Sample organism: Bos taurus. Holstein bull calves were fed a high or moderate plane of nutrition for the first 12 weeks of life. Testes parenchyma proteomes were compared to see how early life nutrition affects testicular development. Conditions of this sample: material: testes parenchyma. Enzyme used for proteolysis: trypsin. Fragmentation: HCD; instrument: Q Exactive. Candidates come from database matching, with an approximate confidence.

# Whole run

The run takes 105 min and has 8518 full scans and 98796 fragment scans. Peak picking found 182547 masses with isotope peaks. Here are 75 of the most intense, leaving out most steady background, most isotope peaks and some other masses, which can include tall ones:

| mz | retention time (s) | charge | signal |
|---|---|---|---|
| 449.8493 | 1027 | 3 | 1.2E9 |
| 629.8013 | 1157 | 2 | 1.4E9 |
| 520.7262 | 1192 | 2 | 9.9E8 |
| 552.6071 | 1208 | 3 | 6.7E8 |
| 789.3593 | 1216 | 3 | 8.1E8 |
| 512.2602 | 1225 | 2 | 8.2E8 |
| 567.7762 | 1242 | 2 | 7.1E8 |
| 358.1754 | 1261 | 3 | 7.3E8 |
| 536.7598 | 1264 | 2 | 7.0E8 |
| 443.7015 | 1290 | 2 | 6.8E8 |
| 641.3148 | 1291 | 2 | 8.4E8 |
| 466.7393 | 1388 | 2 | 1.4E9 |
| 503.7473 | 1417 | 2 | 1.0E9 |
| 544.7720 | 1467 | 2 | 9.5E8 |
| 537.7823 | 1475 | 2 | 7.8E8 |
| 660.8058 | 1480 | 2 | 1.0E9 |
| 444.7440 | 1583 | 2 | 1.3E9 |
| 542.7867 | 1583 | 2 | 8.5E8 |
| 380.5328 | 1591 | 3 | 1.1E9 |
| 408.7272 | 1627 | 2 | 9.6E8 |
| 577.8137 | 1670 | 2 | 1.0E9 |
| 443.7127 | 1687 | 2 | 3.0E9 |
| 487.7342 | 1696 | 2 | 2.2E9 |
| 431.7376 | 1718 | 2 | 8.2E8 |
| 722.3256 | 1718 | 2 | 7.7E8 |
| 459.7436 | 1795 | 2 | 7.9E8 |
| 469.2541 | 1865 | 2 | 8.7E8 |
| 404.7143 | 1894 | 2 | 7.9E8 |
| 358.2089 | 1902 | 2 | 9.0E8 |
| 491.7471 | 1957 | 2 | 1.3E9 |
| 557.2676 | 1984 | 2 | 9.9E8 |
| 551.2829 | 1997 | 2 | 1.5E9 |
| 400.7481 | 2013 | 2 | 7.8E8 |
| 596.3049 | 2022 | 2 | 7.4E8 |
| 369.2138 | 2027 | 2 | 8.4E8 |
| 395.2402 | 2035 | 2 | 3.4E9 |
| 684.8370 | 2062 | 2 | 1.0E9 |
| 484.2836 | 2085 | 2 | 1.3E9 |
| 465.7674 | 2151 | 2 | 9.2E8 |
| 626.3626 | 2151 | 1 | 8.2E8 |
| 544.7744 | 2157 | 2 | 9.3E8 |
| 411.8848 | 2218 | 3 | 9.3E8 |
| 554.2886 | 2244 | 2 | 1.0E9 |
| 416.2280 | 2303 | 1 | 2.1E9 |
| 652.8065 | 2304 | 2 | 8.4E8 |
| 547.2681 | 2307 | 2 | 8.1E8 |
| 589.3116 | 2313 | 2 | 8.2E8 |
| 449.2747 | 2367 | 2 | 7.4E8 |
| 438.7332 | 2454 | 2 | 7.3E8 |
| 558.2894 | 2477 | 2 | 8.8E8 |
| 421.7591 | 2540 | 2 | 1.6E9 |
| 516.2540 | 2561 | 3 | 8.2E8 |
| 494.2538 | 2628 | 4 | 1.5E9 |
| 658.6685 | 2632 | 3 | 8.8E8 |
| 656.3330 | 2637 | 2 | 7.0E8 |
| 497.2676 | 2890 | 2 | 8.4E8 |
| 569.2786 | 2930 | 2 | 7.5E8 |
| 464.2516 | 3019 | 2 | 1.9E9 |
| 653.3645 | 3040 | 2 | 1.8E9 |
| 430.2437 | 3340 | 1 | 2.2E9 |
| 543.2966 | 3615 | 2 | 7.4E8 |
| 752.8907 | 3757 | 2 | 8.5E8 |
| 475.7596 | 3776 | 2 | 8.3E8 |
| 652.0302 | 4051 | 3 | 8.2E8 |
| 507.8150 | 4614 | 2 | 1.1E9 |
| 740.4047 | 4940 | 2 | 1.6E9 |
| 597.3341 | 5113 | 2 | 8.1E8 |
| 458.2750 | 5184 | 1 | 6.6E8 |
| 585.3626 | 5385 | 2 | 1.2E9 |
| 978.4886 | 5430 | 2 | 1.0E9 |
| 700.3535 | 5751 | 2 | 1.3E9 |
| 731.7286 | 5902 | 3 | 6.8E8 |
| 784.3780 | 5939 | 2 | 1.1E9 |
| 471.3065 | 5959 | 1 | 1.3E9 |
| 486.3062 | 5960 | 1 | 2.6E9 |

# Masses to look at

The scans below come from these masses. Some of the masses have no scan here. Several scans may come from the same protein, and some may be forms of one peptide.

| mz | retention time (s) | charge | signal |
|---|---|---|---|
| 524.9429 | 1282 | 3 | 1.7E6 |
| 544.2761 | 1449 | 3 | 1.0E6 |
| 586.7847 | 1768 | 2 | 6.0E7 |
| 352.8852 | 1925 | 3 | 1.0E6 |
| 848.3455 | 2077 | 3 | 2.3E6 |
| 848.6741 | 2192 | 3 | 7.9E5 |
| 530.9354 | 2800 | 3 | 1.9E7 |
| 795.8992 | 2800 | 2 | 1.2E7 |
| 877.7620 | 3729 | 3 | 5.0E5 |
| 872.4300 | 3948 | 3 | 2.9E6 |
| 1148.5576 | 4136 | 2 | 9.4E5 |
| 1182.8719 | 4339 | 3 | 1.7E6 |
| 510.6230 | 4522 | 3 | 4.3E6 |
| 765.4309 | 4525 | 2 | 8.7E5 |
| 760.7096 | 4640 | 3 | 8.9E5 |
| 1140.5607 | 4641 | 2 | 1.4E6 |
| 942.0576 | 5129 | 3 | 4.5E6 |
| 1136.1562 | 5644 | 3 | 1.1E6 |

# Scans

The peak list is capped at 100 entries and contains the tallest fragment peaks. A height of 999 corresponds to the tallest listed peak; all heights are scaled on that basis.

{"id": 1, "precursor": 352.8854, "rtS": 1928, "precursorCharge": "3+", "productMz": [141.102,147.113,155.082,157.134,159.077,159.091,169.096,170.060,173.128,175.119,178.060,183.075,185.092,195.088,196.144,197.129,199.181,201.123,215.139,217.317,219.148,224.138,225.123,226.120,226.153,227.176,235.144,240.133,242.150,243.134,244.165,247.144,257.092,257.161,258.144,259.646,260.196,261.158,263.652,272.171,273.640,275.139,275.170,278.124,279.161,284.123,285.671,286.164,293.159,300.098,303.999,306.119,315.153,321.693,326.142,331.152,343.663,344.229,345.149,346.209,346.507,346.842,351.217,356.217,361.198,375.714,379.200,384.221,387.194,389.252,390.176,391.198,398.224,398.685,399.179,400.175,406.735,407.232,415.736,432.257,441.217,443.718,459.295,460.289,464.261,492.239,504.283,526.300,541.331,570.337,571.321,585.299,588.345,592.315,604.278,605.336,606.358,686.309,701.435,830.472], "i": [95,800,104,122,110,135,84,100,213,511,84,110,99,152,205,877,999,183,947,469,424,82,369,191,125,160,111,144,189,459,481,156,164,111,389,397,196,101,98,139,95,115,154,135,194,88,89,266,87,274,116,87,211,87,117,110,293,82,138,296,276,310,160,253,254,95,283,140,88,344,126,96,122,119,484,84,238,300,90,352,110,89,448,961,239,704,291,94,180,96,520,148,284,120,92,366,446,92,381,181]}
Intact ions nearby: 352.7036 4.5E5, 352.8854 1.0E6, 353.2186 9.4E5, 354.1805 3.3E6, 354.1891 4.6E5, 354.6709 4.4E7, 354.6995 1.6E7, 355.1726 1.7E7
Leading candidate: LIELQAGK[+57.0215]K
Confidence: moderate
What each peak is: 147.113 y1, 199.181 a2, 227.176 b2, 286.164 y5-NH3++, 351.217 y6++, 356.217 b3, 389.252 y3, 406.735 y7-H2O++, 407.232 y7-NH3++, 415.736 y7++, 460.289 y4, 571.321 y5-NH3, 588.345 y5, 701.435 y6, 830.472 y7

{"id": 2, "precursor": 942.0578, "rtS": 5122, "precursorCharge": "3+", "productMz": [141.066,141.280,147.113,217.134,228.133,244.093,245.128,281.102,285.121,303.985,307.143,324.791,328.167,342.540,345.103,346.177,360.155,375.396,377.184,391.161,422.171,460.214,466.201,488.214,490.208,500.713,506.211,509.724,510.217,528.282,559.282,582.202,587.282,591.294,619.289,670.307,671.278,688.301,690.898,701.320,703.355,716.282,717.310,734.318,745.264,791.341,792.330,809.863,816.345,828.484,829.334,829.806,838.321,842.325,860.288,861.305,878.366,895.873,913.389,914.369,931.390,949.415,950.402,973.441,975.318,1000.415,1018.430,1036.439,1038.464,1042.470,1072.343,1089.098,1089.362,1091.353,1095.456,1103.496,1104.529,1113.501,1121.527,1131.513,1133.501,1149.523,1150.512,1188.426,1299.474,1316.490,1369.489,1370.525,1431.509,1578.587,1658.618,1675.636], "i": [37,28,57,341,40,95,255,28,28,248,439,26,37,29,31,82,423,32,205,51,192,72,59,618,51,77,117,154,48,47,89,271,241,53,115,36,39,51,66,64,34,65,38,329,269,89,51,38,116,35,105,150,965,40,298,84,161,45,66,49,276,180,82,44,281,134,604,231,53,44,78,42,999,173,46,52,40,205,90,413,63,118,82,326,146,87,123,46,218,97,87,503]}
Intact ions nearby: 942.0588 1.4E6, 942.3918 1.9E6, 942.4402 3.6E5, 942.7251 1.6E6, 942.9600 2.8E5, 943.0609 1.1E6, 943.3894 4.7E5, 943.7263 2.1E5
Leading candidate: PFTC[+57.0215]LDGSASIPFDQVNDDYC[+57.0215]DC[+57.0215]K
Confidence: very high
What each peak is: 147.113 y1, 217.134 a2, 228.133 int(QV), 244.093 int(DQ), 245.128 b2, 307.143 y2, 328.167 b3-H2O, 345.103 int(NDD), 346.177 b3, 360.155 int(PFD), 391.161 int(FDQ), 422.171 y3, 488.214 int(PFDQ), 506.211 b4, 582.202 y4, 587.282 int(PFDQV), 591.294 a5, 619.289 b5, 734.318 b6, 745.264 y5, 791.341 b7, 829.806 y13-NH3++, 838.321 y13++, 860.288 y6, 878.366 b8, 931.390 b9-H2O, 949.415 b9, 975.318 y7, 1018.430 b10-H2O, 1036.439 b10, 1072.343 y8-NH3, 1089.362 y8, 1121.527 a11, 1131.513 b11-H2O, 1149.523 b11, 1188.426 y9, 1316.490 y10, 1431.509 y11, 1578.587 y12, 1658.618 y13-NH3, 1675.636 y13

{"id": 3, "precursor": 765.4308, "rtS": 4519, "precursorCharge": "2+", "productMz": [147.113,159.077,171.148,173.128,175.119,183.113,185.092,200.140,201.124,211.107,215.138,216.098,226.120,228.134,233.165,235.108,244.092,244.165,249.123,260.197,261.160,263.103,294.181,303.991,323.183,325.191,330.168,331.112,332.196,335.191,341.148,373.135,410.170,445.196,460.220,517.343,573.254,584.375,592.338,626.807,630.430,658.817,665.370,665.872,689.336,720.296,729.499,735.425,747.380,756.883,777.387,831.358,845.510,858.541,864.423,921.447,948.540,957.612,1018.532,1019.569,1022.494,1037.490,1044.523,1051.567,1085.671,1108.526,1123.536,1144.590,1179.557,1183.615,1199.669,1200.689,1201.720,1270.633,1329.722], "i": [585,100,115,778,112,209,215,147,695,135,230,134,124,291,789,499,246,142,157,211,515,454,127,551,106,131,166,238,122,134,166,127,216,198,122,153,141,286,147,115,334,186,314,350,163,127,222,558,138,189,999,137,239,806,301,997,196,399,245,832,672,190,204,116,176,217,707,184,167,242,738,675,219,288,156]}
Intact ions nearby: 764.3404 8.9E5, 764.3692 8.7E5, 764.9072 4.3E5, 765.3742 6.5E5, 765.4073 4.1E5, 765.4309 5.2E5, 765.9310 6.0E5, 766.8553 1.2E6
Leading candidate: SLEDQVEVLRTLK
Confidence: very high
What each peak is: 147.113 y1, 173.128 a2, 183.113 b2-H2O, 201.124 b2, 260.197 y2, 330.168 b3, 373.135 int(EDQ), 445.196 b4, 517.343 y4, 573.254 b5, 592.338 y10-NH3++, 630.430 y5, 665.370 y11++, 665.872 y11++ iso1, 729.499 y6, 858.541 y7, 957.612 y8, 1085.671 y9, 1200.689 y10, 1329.722 y11

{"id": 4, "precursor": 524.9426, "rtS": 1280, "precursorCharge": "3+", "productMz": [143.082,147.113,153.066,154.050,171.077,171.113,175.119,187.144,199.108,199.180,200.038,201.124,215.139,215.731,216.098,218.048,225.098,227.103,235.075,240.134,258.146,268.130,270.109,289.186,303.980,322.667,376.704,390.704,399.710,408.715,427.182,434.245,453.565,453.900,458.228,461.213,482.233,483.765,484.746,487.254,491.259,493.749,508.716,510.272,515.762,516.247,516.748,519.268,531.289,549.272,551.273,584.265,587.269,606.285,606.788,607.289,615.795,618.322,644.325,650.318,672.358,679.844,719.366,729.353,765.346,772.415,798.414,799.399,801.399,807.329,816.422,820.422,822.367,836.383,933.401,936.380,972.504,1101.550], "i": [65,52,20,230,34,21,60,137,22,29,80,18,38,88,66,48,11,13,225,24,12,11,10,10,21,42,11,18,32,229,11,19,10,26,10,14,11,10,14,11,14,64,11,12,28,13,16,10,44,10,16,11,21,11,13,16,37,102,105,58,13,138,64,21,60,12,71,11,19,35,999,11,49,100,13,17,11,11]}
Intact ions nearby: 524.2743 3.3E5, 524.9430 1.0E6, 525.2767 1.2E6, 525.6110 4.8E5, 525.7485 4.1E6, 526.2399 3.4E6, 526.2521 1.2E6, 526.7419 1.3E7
Leading candidate: TLKEEAEKPEEAAK
Confidence: very high
What each peak is: 147.113 y1, 187.144 a2, 201.124 y2-NH3, 215.139 b2, 289.186 y3, 322.667 y6++, 453.565 y12+++, 491.259 y13+++, 519.268 precursor-NH3+++, 551.273 y10++, 606.788 y11-H2O++, 607.289 y11-NH3++, 615.795 y11++, 644.325 y6, 672.358 b6, 679.844 y12++, 772.415 y7, 801.399 b7, 972.504 y9, 1101.550 y10

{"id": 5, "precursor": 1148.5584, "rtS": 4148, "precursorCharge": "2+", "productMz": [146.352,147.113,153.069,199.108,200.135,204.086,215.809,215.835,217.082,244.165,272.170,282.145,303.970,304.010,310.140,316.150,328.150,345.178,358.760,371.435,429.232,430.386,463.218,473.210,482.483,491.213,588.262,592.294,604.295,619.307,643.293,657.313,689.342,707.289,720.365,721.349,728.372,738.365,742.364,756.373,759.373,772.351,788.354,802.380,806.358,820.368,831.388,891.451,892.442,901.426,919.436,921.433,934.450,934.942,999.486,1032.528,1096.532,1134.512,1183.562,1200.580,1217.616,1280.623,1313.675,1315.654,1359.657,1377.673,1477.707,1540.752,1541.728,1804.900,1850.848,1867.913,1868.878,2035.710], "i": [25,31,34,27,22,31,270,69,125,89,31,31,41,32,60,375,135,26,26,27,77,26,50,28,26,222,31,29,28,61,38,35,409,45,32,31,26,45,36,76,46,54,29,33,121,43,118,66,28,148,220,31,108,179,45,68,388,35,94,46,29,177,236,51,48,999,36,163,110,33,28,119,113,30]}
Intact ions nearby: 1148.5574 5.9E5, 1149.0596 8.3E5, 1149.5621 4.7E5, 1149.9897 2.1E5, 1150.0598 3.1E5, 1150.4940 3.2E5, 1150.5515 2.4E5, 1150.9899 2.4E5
Leading candidate: SEVLPTEYPPSPPAPDVM[+15.9949]EPK
Confidence: very high
What each peak is: 147.113 y1, 199.108 int(PT), 217.082 b2, 244.165 y2, 282.145 int(PPS), 310.140 int(PTE-H2O), 316.150 b3, 328.150 int(PTE), 429.232 b4, 473.210 int(VM[+15.9949]EP), 491.213 int(PTEY), 592.294 y11++, 619.307 y5, 689.342 y13++, 738.365 b7-H2O, 756.373 b7, 831.388 y7, 891.451 a8, 901.426 b8-H2O, 919.436 b8, 934.450 y17++, 999.486 y9, 1096.532 y10, 1183.562 y11, 1200.580 b11, 1280.623 y12, 1313.675 y13-CH4SO, 1359.657 y13-H2O, 1377.673 y13, 1540.752 y14, 1850.848 y17-NH3, 1867.913 y17

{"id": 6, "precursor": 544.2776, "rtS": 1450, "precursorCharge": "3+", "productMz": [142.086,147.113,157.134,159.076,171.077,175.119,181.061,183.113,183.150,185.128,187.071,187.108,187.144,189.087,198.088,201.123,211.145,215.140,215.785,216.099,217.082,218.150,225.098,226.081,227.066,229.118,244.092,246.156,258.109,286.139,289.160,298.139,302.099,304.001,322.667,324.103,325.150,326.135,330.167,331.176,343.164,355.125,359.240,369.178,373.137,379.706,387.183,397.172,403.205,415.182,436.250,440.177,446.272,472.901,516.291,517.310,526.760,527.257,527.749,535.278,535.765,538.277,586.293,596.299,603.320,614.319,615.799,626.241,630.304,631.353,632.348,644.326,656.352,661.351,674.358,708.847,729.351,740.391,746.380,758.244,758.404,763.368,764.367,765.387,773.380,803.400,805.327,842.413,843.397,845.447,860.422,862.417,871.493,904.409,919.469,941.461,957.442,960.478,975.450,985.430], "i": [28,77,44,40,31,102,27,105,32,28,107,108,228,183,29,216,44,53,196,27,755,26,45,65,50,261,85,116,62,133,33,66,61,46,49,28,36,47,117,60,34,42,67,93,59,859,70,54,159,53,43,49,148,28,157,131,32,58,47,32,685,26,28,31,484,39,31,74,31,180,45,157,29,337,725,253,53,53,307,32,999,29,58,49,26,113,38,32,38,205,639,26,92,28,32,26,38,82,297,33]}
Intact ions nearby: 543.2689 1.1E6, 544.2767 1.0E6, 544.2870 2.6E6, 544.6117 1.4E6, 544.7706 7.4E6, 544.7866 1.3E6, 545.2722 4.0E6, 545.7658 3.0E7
Leading candidate: not identified

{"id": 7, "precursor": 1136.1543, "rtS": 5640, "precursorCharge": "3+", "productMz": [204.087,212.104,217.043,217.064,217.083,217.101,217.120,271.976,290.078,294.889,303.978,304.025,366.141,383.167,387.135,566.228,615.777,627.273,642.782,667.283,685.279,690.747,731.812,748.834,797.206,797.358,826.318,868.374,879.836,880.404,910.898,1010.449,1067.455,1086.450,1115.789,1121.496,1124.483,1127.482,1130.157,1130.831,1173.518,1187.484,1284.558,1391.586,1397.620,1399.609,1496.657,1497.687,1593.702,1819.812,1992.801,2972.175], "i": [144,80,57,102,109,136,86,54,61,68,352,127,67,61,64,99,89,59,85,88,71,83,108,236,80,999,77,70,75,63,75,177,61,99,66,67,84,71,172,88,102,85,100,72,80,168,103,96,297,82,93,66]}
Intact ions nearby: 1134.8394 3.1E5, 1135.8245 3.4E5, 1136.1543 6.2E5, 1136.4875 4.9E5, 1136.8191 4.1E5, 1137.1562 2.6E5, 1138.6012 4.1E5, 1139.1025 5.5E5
Leading candidate: C[+57.0215]EYLMELM[+15.9949]TPAAC[+57.0215]PEPPPEYPVEGDHDEL with an M+1 precursor
Confidence: high
What each peak is: 290.078 b2, 387.135 int(C[+57.0215]PE), 566.228 b4, 642.782 y11-H2O++, 685.279 y6, 748.834 y13++, 797.358 y14++, 826.318 b6, 1010.449 y9, 1086.450 b8, 1130.157 precursor-NH3+++, 1173.518 y10, 1187.484 b9, 1284.558 y11-H2O, 1399.609 y12, 1496.657 y13, 1593.702 y14, 1819.812 y16

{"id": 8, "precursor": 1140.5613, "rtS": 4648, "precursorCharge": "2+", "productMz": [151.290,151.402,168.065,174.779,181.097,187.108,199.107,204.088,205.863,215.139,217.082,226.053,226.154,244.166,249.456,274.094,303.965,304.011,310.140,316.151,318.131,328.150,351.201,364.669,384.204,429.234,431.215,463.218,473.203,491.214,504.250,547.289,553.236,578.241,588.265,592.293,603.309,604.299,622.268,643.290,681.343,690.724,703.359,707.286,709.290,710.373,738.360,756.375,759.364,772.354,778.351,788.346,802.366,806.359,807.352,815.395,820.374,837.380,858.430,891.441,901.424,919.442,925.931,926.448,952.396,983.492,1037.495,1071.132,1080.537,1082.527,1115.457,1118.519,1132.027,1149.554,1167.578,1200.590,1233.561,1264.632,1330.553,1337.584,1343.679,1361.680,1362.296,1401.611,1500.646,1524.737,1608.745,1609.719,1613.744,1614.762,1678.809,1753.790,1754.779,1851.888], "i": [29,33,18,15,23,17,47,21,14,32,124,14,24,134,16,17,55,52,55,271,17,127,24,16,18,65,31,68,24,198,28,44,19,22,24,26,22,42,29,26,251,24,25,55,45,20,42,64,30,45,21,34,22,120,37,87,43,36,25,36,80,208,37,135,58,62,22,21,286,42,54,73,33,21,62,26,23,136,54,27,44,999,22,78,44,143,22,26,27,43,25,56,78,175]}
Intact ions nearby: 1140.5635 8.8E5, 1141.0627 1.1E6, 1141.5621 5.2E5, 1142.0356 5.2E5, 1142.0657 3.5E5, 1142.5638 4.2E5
Relative to scan 5, the neutral mass is about 15.99 Da lighter. The peaks in common include scan 5's b2, b3, b4, b7, b8, b11 and y2. Moved by the same mass: scan 5's y5 to 603.309, y7 to 815.395, y9 to 983.492, y10 to 1080.537, y11 to 1167.578.
Leading candidate: SEVLPTEYPPSPPAPDVMEPK
Confidence: very high
What each peak is: 181.097 int(PT-H2O), 199.107 int(PT), 217.082 b2, 226.154 y2-H2O, 244.166 y2, 310.140 int(PTE-H2O), 316.151 b3, 328.150 int(PTE), 429.234 b4, 491.214 int(PTEY), 504.250 y4, 547.289 int(PPSPPA), 588.265 int(PTEYP), 603.309 y5, 681.343 y13++, 738.360 b7-H2O, 756.375 b7, 815.395 y7, 891.441 a8, 901.424 b8-H2O, 919.442 b8, 926.448 y17++, 983.492 y9, 1080.537 y10, 1132.027 precursor-NH3++, 1149.554 y11-H2O, 1167.578 y11, 1200.590 b11, 1264.632 y12, 1343.679 y13-H2O, 1361.680 y13, 1524.737 y14, 1851.888 y17

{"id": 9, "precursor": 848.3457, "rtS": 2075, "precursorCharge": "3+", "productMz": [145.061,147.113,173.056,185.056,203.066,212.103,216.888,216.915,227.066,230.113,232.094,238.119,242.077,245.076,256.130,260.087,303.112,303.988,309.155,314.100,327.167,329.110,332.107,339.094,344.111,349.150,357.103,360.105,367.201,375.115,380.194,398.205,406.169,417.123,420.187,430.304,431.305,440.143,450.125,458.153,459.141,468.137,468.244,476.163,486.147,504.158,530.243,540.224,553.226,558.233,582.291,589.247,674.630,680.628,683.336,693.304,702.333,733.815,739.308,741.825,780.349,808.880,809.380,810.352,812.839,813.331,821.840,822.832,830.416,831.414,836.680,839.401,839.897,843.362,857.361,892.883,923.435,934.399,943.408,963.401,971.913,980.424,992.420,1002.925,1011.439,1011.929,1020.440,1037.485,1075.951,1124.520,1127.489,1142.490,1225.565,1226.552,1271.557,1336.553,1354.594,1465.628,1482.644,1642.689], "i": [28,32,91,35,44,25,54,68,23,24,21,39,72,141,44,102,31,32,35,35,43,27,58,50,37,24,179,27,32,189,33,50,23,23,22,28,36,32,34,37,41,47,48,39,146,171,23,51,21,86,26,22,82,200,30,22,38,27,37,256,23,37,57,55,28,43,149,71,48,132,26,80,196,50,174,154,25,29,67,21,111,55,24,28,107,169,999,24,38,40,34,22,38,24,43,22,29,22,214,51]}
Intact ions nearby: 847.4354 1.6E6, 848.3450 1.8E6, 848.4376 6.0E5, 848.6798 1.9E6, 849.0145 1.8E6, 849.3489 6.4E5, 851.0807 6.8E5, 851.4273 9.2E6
Leading candidate: DGSDEPGTAAC[+57.0215]PNGSFHC[+57.0215]TNTGYK
Confidence: very high
What each peak is: 145.061 a2, 147.113 y1, 173.056 b2, 185.056 int(SD-H2O), 203.066 int(SD), 212.103 int(PN), 227.066 int(DE-H2O), 230.113 int(GTA), 232.094 a3, 238.119 int(PGT-H2O), 242.077 b3-H2O, 245.076 int(DE), 256.130 int(PGT), 260.087 b3, 303.112 int(AAC[+57.0215]), 314.100 int(SDE-H2O), 327.167 int(PGTA), 332.107 int(SDE), 357.103 b4-H2O, 367.201 y3, 375.115 b4, 398.205 int(PGTAA), 406.169 int(NGSF), 468.244 y4, 476.163 a5, 486.147 b5-H2O, 504.158 b5, 558.233 int(PGTAAC[+57.0215]), 582.291 y5, 683.336 y6, 693.304 y12++, 741.825 y13++, 812.839 y14-H2O++, 813.331 y14-NH3++, 821.840 y14++, 843.362 y7, 857.361 y15++, 892.883 y16++, 934.399 y17-H2O++, 943.408 y17++, 963.401 y8-NH3, 971.913 y18++, 980.424 y8, 1011.439 y19-H2O++, 1011.929 y19-NH3++, 1020.440 y19++, 1075.951 y20-H2O++, 1127.489 y9, 1271.557 y11, 1465.628 y13-NH3, 1482.644 y13, 1642.689 y14

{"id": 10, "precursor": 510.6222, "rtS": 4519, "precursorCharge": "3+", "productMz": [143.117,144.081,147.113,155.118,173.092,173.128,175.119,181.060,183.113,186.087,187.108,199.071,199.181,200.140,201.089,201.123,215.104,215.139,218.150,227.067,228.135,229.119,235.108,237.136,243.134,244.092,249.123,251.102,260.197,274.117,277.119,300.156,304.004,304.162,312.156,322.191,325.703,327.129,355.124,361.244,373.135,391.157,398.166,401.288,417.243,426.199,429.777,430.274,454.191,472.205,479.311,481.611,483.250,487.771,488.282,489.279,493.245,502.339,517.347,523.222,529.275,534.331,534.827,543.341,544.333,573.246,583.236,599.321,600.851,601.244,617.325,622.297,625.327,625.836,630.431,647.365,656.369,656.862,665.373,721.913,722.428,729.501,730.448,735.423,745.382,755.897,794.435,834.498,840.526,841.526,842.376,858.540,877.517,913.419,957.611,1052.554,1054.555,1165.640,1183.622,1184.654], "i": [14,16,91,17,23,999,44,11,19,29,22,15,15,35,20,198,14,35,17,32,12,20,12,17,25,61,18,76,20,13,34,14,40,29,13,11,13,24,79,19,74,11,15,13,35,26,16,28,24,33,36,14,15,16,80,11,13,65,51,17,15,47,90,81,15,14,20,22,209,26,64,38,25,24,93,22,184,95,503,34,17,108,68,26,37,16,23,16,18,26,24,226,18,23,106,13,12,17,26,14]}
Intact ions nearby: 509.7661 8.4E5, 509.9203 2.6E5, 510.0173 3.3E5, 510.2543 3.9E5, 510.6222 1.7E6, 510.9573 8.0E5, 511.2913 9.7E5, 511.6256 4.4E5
The same neutral mass as scan 3, at another charge and at about the same time. Shared peaks include scan 3's y1, y2, y4, y5, y6, y7, y8 and y11++.
Leading candidate: SLEDQVEVLRTLK
Confidence: very high
What each peak is: 147.113 y1, 173.128 a2, 183.113 b2-H2O, 200.140 int(QV-CO), 201.123 b2, 215.139 int(TL), 228.135 int(QV), 229.119 int(VE), 243.134 int(LE), 244.092 int(DQ), 260.197 y2, 312.156 b3-H2O, 355.124 int(EDQ-H2O), 361.244 y3, 373.135 int(EDQ), 429.777 y7++, 472.205 int(EDQV), 479.311 y8++, 481.611 y12+++, 517.347 y4, 534.331 y9-H2O++, 534.827 y9-NH3++, 543.341 y9++, 573.246 b5, 600.851 y10++, 630.431 y5, 656.369 y11-H2O++, 656.862 y11-NH3++, 665.373 y11++, 721.913 y12++, 729.501 y6, 840.526 y7-H2O, 841.526 y7-NH3, 858.540 y7, 957.611 y8
Likely co-fragmented peptide: GSFEVTLLR (2+, m/z 511.29): 175.119 y1, 401.288 y3, 502.339 y4, 730.448 y6, 877.517 y7

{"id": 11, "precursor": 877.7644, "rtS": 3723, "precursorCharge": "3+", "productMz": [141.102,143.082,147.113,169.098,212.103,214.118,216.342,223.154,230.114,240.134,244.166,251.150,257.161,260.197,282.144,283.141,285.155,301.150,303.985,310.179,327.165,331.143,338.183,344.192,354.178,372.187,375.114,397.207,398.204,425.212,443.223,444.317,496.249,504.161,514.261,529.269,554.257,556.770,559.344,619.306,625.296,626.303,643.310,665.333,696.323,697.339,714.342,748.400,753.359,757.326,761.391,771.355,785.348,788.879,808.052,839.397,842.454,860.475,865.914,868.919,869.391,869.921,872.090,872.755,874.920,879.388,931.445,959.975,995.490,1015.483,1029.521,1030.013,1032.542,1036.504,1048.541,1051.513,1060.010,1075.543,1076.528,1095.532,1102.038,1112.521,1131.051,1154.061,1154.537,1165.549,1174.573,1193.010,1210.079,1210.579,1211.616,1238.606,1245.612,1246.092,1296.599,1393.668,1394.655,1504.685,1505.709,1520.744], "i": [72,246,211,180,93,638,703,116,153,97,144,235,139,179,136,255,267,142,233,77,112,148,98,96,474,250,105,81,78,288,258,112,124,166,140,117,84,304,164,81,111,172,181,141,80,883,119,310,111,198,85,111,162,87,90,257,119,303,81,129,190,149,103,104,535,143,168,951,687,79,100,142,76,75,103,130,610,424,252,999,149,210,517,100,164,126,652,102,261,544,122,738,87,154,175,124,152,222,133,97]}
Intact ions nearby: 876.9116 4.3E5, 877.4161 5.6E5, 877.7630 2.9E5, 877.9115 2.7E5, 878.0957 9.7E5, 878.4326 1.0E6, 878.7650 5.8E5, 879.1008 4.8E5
Leading candidate: YRSEVLPTEYPPSPP[+15.9949]APDVM[+15.9949]EPK
Confidence: very low
Runners-up: YRSEVLPTEYPPSPPAP[+15.9949]DVM[+15.9949]EPK - very low
What each peak is for the first candidate: 147.113 y1, 244.166 y2, 529.269 b9-H2O++, 556.770 y10++, 619.306 y5, 697.339 y13++, 748.400 b6, 872.090 precursor-NH3+++, 1015.483 y9, 1075.543 b9, 1112.521 y10, 1238.606 b10, 1393.668 y13

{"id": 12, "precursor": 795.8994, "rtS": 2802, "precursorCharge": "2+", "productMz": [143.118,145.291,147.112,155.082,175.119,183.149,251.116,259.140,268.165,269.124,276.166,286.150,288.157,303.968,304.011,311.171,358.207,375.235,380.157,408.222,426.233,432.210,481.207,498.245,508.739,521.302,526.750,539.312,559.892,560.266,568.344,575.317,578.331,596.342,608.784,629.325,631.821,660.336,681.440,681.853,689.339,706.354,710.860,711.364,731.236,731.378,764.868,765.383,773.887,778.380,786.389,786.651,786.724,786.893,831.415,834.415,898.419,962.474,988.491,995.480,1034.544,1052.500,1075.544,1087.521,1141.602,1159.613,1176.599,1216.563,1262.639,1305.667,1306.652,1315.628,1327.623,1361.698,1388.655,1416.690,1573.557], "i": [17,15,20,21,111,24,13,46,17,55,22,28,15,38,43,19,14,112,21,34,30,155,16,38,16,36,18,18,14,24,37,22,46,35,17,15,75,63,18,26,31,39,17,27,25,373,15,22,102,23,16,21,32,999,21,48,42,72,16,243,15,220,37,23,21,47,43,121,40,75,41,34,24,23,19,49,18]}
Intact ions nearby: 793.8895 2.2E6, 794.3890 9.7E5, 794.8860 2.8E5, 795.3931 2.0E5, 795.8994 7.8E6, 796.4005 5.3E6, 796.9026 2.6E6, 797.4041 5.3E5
Leading candidate: ERETLQQMAEVTR
Confidence: very high
What each peak is: 175.119 y1, 259.140 y2-NH3, 269.124 b2-NH3, 276.166 y2, 286.150 b2, 358.207 y3-NH3, 375.235 y3, 575.317 y5, 608.784 b10++, 629.325 b5, 706.354 y6, 731.378 y12++, 786.893 precursor-H2O++, 834.415 y7, 962.474 y8, 1087.521 b9, 1176.599 y10, 1216.563 b10, 1315.628 b11, 1416.690 b12

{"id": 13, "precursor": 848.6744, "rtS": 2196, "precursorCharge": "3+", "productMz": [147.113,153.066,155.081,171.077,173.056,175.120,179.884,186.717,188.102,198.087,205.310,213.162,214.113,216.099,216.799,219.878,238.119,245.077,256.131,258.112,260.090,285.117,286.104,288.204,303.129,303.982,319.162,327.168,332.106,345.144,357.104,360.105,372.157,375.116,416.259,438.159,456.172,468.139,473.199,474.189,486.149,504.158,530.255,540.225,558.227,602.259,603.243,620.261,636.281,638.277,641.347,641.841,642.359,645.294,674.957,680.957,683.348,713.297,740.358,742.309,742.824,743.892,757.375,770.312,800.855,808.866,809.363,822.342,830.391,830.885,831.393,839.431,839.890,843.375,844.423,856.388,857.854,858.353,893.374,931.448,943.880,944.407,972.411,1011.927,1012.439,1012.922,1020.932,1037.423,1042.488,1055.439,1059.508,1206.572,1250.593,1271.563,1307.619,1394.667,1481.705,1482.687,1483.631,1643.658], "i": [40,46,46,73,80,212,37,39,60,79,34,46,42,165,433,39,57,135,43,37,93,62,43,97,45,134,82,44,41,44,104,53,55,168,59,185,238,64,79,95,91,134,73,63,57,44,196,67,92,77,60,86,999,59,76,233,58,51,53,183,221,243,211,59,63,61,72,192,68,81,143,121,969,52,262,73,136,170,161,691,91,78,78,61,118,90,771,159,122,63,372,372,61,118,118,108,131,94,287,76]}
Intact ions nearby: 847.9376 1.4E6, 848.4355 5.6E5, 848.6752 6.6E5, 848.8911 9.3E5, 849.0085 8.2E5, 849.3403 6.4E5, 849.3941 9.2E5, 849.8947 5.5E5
Compared with scan 9, the neutral mass is about 0.99 Da heavier. The peaks in common include scan 9's b2, b3, b4, b5, y1, y6, y7 and y11. Moved by the same mass, divided by the ion's charge: that scan's y13 to 1483.631, y13++ to 742.309, y14 to 1643.658, y14++ to 822.342, y15++ to 857.854.
Leading candidate: DGSDEPGTAAC[+57.0215]PN[+0.9840]GSFHC[+57.0215]TNTGYK
Confidence: very high
What each peak is: 147.113 y1, 173.056 b2, 238.119 int(PGT-H2O), 256.131 int(PGT), 260.090 b3, 327.168 int(PGTA), 357.104 b4-H2O, 375.116 b4, 486.149 b5-H2O, 504.158 b5, 636.281 y11++, 683.348 y6, 742.309 y13++, 822.342 y14++, 843.375 y7, 857.854 y15++, 858.353 y15++ iso1, 893.374 y16++, 943.880 y17++, 972.411 y18++, 1011.927 y19-H2O++, 1020.932 y19++, 1271.563 y11, 1483.631 y13, 1643.658 y14

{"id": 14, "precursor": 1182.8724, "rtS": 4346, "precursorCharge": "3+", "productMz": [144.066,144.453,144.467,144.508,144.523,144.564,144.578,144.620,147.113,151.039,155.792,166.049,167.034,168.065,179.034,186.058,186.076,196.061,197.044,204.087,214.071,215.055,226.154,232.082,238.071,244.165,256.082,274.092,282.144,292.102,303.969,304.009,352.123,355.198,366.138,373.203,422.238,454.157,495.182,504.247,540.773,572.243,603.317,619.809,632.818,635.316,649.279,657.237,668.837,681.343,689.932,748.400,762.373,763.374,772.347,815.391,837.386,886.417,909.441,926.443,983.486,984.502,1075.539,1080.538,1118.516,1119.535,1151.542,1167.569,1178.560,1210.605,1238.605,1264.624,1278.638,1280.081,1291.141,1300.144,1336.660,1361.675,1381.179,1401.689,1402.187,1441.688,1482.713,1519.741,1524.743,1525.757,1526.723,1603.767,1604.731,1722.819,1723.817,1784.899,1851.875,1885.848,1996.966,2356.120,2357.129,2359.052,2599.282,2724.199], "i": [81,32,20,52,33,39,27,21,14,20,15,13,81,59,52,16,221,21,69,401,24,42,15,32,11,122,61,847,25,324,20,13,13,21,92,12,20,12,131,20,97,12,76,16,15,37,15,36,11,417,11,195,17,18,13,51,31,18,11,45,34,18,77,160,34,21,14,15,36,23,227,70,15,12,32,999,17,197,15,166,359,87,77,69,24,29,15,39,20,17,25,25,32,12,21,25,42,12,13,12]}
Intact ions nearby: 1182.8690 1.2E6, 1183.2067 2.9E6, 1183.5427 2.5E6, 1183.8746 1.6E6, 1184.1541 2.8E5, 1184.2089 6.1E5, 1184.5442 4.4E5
Leading candidate: YRSEVLPTEYPPSPPAPDVMEPK with O-linked sugar of composition HexNAc1Hex1NeuAc2 (+947.323 Da) (unlocalised)
Confidence: high
What each peak is: 144.066 ox HexNAc fragment, 147.113 y1, 168.065 ox HexNAc-2H2O, 186.076 ox HexNAc-H2O, 204.087 ox HexNAc, 226.154 y2-H2O, 244.165 y2, 274.092 ox NeuAc-H2O, 282.144 int(PPS), 292.102 ox NeuAc, 355.198 y3-H2O, 366.138 ox HexHexNAc, 373.203 y3, 504.247 y4, 540.773 y10++, 603.317 y5, 619.809 b10++, 632.818 y12++, 635.316 b5, 657.237 ox HexHexNAcNeuAc, 681.343 y13++, 748.400 b6, 815.391 y7, 926.443 y17++, 983.486 y9, 1075.539 b9, 1080.538 y10, 1167.569 y11, 1178.560 b21++, 1210.605 a10, 1238.605 b10, 1264.624 y12, 1300.144 Y0++, 1361.675 y13, 1401.689 Y1++, 1402.187 Y1++ iso1, 1519.741 b13, 1524.743 y14, 1525.757 y14 iso1, 1784.899 b16, 1851.875 y17, 1996.966 b18, 2356.120 b21, 2357.129 b21 iso1, 2599.282 Y0

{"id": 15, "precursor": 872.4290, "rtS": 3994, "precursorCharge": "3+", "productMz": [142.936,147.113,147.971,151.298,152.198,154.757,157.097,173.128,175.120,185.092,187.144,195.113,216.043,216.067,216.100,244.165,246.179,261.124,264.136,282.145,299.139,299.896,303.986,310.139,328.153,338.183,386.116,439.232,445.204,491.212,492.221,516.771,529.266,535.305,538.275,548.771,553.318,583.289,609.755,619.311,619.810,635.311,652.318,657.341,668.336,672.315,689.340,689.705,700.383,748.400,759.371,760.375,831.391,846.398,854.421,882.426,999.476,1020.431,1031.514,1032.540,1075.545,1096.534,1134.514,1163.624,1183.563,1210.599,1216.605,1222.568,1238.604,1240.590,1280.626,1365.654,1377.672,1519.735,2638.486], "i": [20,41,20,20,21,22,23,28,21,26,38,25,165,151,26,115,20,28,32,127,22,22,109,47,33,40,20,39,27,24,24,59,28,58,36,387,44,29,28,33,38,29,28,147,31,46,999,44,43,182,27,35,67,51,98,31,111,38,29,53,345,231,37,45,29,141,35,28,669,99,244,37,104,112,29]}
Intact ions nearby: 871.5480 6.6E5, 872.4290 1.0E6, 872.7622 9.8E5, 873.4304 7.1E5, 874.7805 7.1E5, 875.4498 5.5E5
Relative to scan 5, the neutral mass is about 319.16 Da heavier. The peaks in common include scan 5's y5, y7, y9, y10, y11, y12, y13 and y13++. Shifted by that mass: scan 5's b3 to 635.311 (b5 here), b4 to 748.400 (b6 here), b7 to 1075.545 (b9 here), b8 to 1238.604 (b10 here), b11 to 1519.735 (b13 here).
Leading candidate: YRSEVLPTEYPPSPPAPDVM[+15.9949]EPK
Confidence: very high
What each peak is: 147.113 y1, 157.097 int(PS-CO), 185.092 int(PS), 195.113 int(PP), 244.165 y2, 261.124 int(YP), 264.136 int(PPS-H2O), 282.145 int(PPS), 310.139 int(PTE-H2O), 328.153 int(PTE), 491.212 int(PTEY), 516.771 y10-CH4SO++, 529.266 b9-H2O++, 538.275 b9++, 548.771 y10++, 619.311 y5, 619.810 b10++, 635.311 b5, 657.341 y13-CH4SO++, 668.336 b11++, 689.340 y13++, 748.400 b6, 760.375 b13++, 831.391 y7, 999.476 y9, 1031.514 y19-H2O++, 1032.540 y10-CH4SO, 1075.545 b9, 1096.534 y10, 1183.563 y11, 1238.604 b10, 1280.626 y12, 1377.672 y13, 1519.735 b13

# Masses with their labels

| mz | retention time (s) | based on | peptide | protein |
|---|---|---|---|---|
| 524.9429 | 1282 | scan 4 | TLKEEAEKPEEAAK | PRKCSH |
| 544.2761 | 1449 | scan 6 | unlabelled | - |
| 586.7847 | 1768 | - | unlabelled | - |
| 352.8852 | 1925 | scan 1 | LIELQAGK[+57.0215]K (uncertain) | PRKCSH, if the peptide is right |
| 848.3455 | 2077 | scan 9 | DGSDEPGTAAC[+57.0215]PNGSFHC[+57.0215]TNTGYK | PRKCSH |
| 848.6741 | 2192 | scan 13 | DGSDEPGTAAC[+57.0215]PN[+0.9840]GSFHC[+57.0215]TNTGYK | PRKCSH |
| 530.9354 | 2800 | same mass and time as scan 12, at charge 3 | ERETLQQMAEVTR | PRKCSH |
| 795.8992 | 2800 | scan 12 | ERETLQQMAEVTR | PRKCSH |
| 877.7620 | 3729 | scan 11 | YRSEVLPTEYPPSPP[+15.9949]APDVM[+15.9949]EPK (only a guess) | PRKCSH, if the peptide is right |
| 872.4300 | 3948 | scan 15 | YRSEVLPTEYPPSPPAPDVM[+15.9949]EPK | PRKCSH |
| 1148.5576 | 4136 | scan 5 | SEVLPTEYPPSPPAPDVM[+15.9949]EPK | PRKCSH |
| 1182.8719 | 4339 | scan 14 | YRSEVLPTEYPPSPPAPDVMEPK and O-linked sugar of composition HexNAc1Hex1NeuAc2 (+947.323 Da), position not fixed by the fragments | PRKCSH |
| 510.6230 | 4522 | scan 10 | SLEDQVEVLRTLK | PRKCSH |
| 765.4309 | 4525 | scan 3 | SLEDQVEVLRTLK | PRKCSH |
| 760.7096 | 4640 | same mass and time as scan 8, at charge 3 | SEVLPTEYPPSPPAPDVMEPK | PRKCSH |
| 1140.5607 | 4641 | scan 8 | SEVLPTEYPPSPPAPDVMEPK | PRKCSH |
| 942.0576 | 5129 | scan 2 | PFTC[+57.0215]LDGSASIPFDQVNDDYC[+57.0215]DC[+57.0215]K | PRKCSH |
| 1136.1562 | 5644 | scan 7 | C[+57.0215]EYLMELM[+15.9949]TPAAC[+57.0215]PEPPPEYPVEGDHDEL with an M+1 precursor | PRKCSH |

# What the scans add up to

- Scans 2, 3, 4, 5, 7, 8, 9, 10, 12, 13, 14 and 15: 8 peptides of Glucosidase 2 subunit beta (PRKCSH, Q28034). These scans cover residues 35-82, 122-134, 167-190, 279-301 and 505-533 of its 533 residues. Scans 1 and 11 may belong here too.